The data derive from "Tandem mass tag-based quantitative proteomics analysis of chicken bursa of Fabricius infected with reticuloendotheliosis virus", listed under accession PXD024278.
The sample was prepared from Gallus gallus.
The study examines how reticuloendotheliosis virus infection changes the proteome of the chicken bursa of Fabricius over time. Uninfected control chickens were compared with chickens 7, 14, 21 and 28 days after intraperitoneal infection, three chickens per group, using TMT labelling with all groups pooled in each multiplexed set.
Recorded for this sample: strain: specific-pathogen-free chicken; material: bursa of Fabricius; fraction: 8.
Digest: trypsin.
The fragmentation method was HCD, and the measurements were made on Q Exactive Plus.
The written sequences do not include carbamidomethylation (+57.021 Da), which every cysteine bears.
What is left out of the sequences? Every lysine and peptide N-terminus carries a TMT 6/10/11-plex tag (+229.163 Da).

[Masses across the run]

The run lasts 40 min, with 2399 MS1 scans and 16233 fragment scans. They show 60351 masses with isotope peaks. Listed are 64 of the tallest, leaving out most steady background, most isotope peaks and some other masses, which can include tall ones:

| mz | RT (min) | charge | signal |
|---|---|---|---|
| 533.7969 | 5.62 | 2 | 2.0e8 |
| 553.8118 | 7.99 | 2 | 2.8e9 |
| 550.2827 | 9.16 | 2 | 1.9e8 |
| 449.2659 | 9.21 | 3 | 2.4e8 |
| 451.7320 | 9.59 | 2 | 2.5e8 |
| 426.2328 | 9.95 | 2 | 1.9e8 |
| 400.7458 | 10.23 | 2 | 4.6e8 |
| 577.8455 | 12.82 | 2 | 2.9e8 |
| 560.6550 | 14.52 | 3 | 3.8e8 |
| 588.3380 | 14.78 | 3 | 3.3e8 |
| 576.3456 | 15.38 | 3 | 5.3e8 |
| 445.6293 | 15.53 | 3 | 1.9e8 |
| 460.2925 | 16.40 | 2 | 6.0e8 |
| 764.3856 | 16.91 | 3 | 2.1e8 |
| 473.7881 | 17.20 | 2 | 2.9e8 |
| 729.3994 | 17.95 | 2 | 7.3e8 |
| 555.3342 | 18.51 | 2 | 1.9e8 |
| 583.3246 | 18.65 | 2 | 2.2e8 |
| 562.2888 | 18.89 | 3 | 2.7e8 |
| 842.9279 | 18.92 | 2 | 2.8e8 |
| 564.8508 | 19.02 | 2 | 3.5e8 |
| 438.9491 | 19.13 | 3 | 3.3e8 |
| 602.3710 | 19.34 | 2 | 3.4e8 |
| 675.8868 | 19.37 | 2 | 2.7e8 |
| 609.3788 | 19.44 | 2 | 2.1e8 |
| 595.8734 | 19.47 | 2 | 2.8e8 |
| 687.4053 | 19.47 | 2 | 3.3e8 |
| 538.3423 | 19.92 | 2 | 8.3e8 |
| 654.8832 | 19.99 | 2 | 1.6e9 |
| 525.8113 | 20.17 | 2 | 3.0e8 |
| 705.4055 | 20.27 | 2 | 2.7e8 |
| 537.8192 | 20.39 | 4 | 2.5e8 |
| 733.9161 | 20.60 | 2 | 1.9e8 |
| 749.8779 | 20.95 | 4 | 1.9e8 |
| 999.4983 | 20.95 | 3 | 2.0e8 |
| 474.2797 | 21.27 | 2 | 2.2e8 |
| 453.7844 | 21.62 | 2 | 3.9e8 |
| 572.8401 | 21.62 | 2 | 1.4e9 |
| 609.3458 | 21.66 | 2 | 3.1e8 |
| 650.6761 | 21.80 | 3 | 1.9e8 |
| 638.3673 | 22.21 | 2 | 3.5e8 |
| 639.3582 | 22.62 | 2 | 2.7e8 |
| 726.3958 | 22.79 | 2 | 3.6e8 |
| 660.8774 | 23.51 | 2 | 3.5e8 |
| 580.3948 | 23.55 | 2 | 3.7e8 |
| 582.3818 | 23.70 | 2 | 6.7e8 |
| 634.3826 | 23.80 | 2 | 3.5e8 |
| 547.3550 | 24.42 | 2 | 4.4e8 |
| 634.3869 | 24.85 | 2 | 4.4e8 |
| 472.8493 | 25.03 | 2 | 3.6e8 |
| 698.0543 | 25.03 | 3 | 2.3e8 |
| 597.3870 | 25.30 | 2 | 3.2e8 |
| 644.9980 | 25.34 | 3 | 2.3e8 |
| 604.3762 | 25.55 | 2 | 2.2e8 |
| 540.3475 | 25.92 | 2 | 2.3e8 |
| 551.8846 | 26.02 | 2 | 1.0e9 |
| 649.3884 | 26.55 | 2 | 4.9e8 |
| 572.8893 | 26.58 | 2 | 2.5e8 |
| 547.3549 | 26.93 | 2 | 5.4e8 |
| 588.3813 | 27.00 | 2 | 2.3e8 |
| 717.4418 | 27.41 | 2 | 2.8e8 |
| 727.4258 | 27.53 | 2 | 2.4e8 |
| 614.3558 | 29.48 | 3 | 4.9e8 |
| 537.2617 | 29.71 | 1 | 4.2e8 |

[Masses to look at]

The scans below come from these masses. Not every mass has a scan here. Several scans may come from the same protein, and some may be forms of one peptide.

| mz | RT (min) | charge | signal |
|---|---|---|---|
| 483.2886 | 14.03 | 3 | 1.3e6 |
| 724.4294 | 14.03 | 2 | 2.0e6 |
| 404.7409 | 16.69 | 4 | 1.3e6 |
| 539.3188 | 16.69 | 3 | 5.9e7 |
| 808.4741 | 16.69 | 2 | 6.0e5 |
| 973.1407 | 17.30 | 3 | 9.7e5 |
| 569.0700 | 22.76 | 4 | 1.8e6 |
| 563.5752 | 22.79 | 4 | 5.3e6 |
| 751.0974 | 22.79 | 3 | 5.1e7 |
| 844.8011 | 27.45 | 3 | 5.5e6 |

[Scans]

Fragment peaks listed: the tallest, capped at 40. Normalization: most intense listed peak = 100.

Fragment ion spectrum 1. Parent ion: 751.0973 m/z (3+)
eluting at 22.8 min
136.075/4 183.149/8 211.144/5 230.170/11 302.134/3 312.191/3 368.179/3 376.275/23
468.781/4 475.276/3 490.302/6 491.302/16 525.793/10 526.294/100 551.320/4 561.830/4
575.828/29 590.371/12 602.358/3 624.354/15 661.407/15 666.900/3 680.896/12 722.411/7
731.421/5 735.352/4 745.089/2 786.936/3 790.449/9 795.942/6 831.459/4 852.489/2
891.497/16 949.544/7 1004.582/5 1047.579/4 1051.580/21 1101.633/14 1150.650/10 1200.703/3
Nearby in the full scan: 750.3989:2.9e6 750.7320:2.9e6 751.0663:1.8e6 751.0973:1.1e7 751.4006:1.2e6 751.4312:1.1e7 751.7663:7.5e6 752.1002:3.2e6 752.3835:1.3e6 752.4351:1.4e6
What each peak is:
y1 +K: 376.275
y2 +D: 491.302
y3 +V: 590.371
y4 +A: 661.407
y5 +E: 790.449
y6 +T: 891.497
y7 +L: 1004.582
y8 +P: 1101.633
y8^2: 551.320
y9 +V: 1200.703
b4^2: 468.781
b5 +D: 1051.580
b5^2: 526.294
b6 +V: 1150.650
b6^2: 575.828
b7^2 +P: 624.354
b8^2 +L: 680.896
b9^2 +T: 731.421
b10^2 +E: 795.942
b11^2 +A: 831.459
b9-18^2: 722.411
b10-18^2: 786.936
prec-18^3: 745.089
PL-28 internal: 183.149
PL internal: 211.144
TEA internal: 302.134
PLT internal: 312.191
imm. Y: 136.075
tag ion: 230.170
Interpretation: KYGEDVPLTEAVDK
Reliability: secure
Other contenders: none

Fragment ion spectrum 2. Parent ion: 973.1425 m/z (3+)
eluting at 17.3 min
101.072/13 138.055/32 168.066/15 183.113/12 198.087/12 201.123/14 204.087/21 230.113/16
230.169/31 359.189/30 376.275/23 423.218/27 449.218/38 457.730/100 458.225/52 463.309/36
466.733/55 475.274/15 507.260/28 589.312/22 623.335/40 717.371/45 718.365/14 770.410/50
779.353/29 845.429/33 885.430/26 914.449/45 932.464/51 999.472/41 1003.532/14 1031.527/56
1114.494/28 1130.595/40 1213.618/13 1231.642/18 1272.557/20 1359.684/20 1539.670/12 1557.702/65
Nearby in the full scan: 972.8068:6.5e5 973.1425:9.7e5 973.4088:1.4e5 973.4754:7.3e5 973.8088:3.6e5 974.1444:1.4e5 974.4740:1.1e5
What each peak is:
y1 +K: 376.275
y2 +S: 463.309
y3 +C: 623.335
y4 +F: 770.410
y5 +D: 885.430
y6 +N: 999.472
y7 +N[Deamidated]: 1114.494
y9 +GT: 1272.557
y12 +PST: 1557.702
y12^2: 779.353
b3 +TSG: 475.274
b4 +N: 589.312
b5 +Q: 717.371
b6 +Q: 845.429
b7 +S: 932.464
b8 +V: 1031.527
b9 +V: 1130.595
b10 +T: 1231.642
b7-18: 914.449
a8: 1003.532
VT-18 internal: 183.113
VT internal: 201.123
TQ internal: 230.113
imm. Q: 101.072
tag ion: 230.169
Interpretation: TSGNQQSVVTQPSTGTN[Deamidated]NDFCSK as its M+1 isotope
Reliability: probable
Other contenders: none

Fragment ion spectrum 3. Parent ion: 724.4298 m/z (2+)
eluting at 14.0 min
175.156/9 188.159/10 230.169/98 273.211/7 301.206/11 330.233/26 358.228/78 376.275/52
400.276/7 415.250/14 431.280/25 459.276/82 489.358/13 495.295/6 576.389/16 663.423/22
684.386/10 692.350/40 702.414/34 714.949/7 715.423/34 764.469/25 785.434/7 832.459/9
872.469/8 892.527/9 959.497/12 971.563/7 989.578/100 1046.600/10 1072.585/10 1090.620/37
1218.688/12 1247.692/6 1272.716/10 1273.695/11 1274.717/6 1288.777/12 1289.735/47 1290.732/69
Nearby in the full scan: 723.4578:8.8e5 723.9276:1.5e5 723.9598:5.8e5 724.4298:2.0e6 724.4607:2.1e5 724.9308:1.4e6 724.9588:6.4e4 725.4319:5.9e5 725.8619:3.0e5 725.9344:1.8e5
What each peak is:
y1 +K: 376.275
y2 +L: 489.358
y3 +S: 576.389
y4 +S: 663.423
y5 +T: 764.469
y6 +Q: 892.527
y7 +P: 989.578
y7^2: 495.295
y8 +T: 1090.620
b1 +Q: 358.228
b2 +T: 459.276
b4 +PQ: 684.386
b5 +T: 785.434
b6 +S: 872.469
b7 +S: 959.497
b8 +L: 1072.585
y7-18: 971.563
a1: 330.233
a2: 431.280
prec-18^2: 715.423
tag ion: 230.169
Interpretation: QTPQTSSLK
Reliability: secure
Other contenders: none

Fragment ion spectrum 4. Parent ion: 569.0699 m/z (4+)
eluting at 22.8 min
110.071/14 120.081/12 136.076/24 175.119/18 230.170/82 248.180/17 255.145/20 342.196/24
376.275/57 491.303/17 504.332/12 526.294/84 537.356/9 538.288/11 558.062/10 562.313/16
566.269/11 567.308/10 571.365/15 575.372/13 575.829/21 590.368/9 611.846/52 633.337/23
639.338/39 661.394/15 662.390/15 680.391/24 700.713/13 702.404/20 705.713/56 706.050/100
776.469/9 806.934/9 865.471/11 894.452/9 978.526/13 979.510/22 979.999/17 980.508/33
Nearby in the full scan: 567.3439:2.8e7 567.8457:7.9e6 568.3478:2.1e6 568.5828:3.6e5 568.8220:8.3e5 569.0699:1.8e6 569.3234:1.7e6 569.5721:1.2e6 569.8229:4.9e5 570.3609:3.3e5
What each peak is:
y1 +K: 376.275
y2 +D: 491.303
y3 +V: 590.368
y8^2: 562.313
y9^2 +V: 611.846
b5^2: 526.294
b6^2 +V: 575.829
b10^2: 806.934
imm. Y: 136.076
tag ion: 230.170
Interpretation: KYGEDVPLTEAVDK plus a sodium ion in place of a proton (+21.982 Da), site not determined
Reliability: uncertain
Other contenders: none

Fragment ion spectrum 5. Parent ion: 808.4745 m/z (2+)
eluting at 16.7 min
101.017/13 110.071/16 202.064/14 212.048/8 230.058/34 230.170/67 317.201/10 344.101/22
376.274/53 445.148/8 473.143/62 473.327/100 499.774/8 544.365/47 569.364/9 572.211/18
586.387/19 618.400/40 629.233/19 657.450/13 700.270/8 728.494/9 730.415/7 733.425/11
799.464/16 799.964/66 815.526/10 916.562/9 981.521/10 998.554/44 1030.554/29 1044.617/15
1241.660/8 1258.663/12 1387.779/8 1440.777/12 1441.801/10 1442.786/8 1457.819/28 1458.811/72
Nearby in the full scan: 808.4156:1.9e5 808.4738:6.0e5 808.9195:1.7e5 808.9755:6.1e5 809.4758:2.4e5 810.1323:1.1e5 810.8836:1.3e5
What each peak is:
y1 +K: 376.274
y3 +LE: 618.400
y4 +D: 733.425
y7 +PAE: 1030.554
b1 +S: 317.201
b3 +LR: 586.387
b7^2: 499.774
b3-17: 569.364
b7-17: 981.521
prec-18^2: 799.464
prec-17^2: 799.964
tag ion: 230.170
Interpretation: SLRPAEDLEK
Reliability: secure
Other contenders: none

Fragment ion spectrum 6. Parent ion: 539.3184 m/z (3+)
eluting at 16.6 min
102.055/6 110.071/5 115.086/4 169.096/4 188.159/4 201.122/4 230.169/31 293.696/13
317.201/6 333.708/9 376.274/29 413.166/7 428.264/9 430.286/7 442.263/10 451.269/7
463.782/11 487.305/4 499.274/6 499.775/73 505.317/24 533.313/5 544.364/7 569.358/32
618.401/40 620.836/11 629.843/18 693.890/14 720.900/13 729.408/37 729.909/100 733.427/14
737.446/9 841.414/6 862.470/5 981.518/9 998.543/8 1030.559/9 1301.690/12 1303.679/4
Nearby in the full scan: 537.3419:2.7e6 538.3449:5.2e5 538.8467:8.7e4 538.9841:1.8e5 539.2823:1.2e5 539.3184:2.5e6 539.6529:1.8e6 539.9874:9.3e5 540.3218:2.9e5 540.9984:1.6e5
The same neutral mass as scan 5, at another charge and at about the same time. Shared peaks include scan 5's b1, b7^2, y1, y3, y4 and y7.
What each peak is:
y1 +K: 376.274
y2 +E: 505.317
y3 +L: 618.401
y4 +D: 733.427
y5 +E: 862.470
y7 +PA: 1030.559
b1 +S: 317.201
b2 +L: 430.286
b3^2 +R: 293.696
b6^2 +PAE: 442.263
b7 +D: 998.543
b7^2: 499.775
b9^2 +LE: 620.836
y2-18: 487.305
b3-17: 569.358
b4-17^2: 333.708
b5-17: 737.446
b7-17: 981.518
prec-18^3: 533.313
PA internal: 169.096
PAED internal: 413.166
imm. E: 102.055
tag ion: 230.169
Interpretation: SLRPAEDLEK
Reliability: secure
Other contenders: none

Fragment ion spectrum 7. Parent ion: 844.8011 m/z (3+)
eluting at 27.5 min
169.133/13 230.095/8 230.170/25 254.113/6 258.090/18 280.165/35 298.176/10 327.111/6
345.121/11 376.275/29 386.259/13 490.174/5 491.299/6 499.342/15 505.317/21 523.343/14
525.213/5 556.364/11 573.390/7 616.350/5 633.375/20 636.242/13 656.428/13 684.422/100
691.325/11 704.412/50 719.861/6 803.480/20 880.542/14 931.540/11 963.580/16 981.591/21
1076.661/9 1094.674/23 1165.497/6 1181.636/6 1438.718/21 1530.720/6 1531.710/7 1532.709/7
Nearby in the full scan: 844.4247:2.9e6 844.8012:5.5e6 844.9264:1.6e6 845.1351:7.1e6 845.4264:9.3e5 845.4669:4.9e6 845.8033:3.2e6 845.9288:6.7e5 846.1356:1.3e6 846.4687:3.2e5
What each peak is:
y1 +K: 376.275
y2 +E: 505.317
y3 +Q: 633.375
y4 +A: 704.412
y5 +V: 803.480
y6 +Q: 931.540
y8 +SY: 1181.636
y10 +PC: 1438.718
y10^2: 719.861
b2 +GV: 386.259
b3 +I: 499.342
b4 +G: 556.364
b5 +Q: 684.422
b7 +PV: 880.542
b8 +T: 981.591
b9 +L: 1094.674
y3-17: 616.350
b8-18: 963.580
b9-18: 1076.661
a5: 656.428
PC-28 internal: 230.095
PC internal: 258.090
PVT-18 internal: 280.165
PVT internal: 298.176
PCS-18 internal: 327.111
PCS internal: 345.121
PCSYQ internal: 636.242
tag ion: 230.170
Interpretation: GVIGQPVTLPCSYQVAQEK
Reliability: secure
Other contenders: none

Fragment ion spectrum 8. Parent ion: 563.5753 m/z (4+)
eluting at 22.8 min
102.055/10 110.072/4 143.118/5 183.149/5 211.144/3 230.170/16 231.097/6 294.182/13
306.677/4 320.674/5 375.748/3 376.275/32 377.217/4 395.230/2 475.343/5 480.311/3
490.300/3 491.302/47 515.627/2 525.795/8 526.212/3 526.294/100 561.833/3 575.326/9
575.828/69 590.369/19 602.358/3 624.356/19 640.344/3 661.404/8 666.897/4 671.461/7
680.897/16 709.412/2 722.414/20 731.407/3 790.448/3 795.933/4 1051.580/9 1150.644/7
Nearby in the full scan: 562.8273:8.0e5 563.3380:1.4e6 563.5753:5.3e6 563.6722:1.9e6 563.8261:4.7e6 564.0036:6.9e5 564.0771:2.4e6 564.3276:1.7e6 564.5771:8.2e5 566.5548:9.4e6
Same neutral mass as scan 1, in a different charge state and at about the same time. The peaks in common include scan 1's b7^2, b8^2, b10^2, y1, y2, y3, y4 and y5.
What each peak is:
y1 +K: 376.275
y2 +D: 491.302
y3 +V: 590.369
y4 +A: 661.404
y5 +E: 790.448
b2^2 +KY: 375.748
b5 +GED: 1051.580
b5^2: 526.294
b6 +V: 1150.644
b6^2: 575.828
b7^2 +P: 624.356
b8^2 +L: 680.897
b10^2 +TE: 795.933
b9-18^2: 722.414
PL-28 internal: 183.149
PL internal: 211.144
TE internal: 231.097
imm. E: 102.055
tag ion: 230.170
Interpretation: KYGEDVPLTEAVDK
Reliability: secure
Other contenders: none

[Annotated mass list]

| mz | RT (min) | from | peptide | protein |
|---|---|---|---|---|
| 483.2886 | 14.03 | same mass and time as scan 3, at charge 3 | QTPQTSSLK | NUP214 |
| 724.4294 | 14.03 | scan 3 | QTPQTSSLK | NUP214 |
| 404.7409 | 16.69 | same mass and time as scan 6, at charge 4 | SLRPAEDLEK | TIMD4 |
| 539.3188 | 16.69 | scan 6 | SLRPAEDLEK | TIMD4 |
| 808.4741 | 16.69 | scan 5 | SLRPAEDLEK | TIMD4 |
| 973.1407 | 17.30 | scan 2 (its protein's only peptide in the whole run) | TSGNQQSVVTQPSTGTN[Deamidated]NDFCSK as its M+1 isotope | APBB1IP (rests on one peptide) |
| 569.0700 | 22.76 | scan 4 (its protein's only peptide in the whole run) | KYGEDVPLTEAVDK with a sodium ion in place of a proton (+21.982 Da); the site is not settled (only a guess) | CD63, if the peptide is right (rests on one peptide) |
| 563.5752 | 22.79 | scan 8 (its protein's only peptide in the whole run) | KYGEDVPLTEAVDK | CD63 (rests on one peptide) |
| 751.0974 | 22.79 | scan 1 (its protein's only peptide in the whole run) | KYGEDVPLTEAVDK | CD63 (rests on one peptide) |
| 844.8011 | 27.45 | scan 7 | GVIGQPVTLPCSYQVAQEK | TIMD4 |

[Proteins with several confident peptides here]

- Scans 5, 6 and 7: 2 peptides of T cell immunoglobulin and mucin domain containing 4 (TIMD4, A0A8V0Z0T6). These scans cover residues 345-363 and 654-663 of its 677 residues.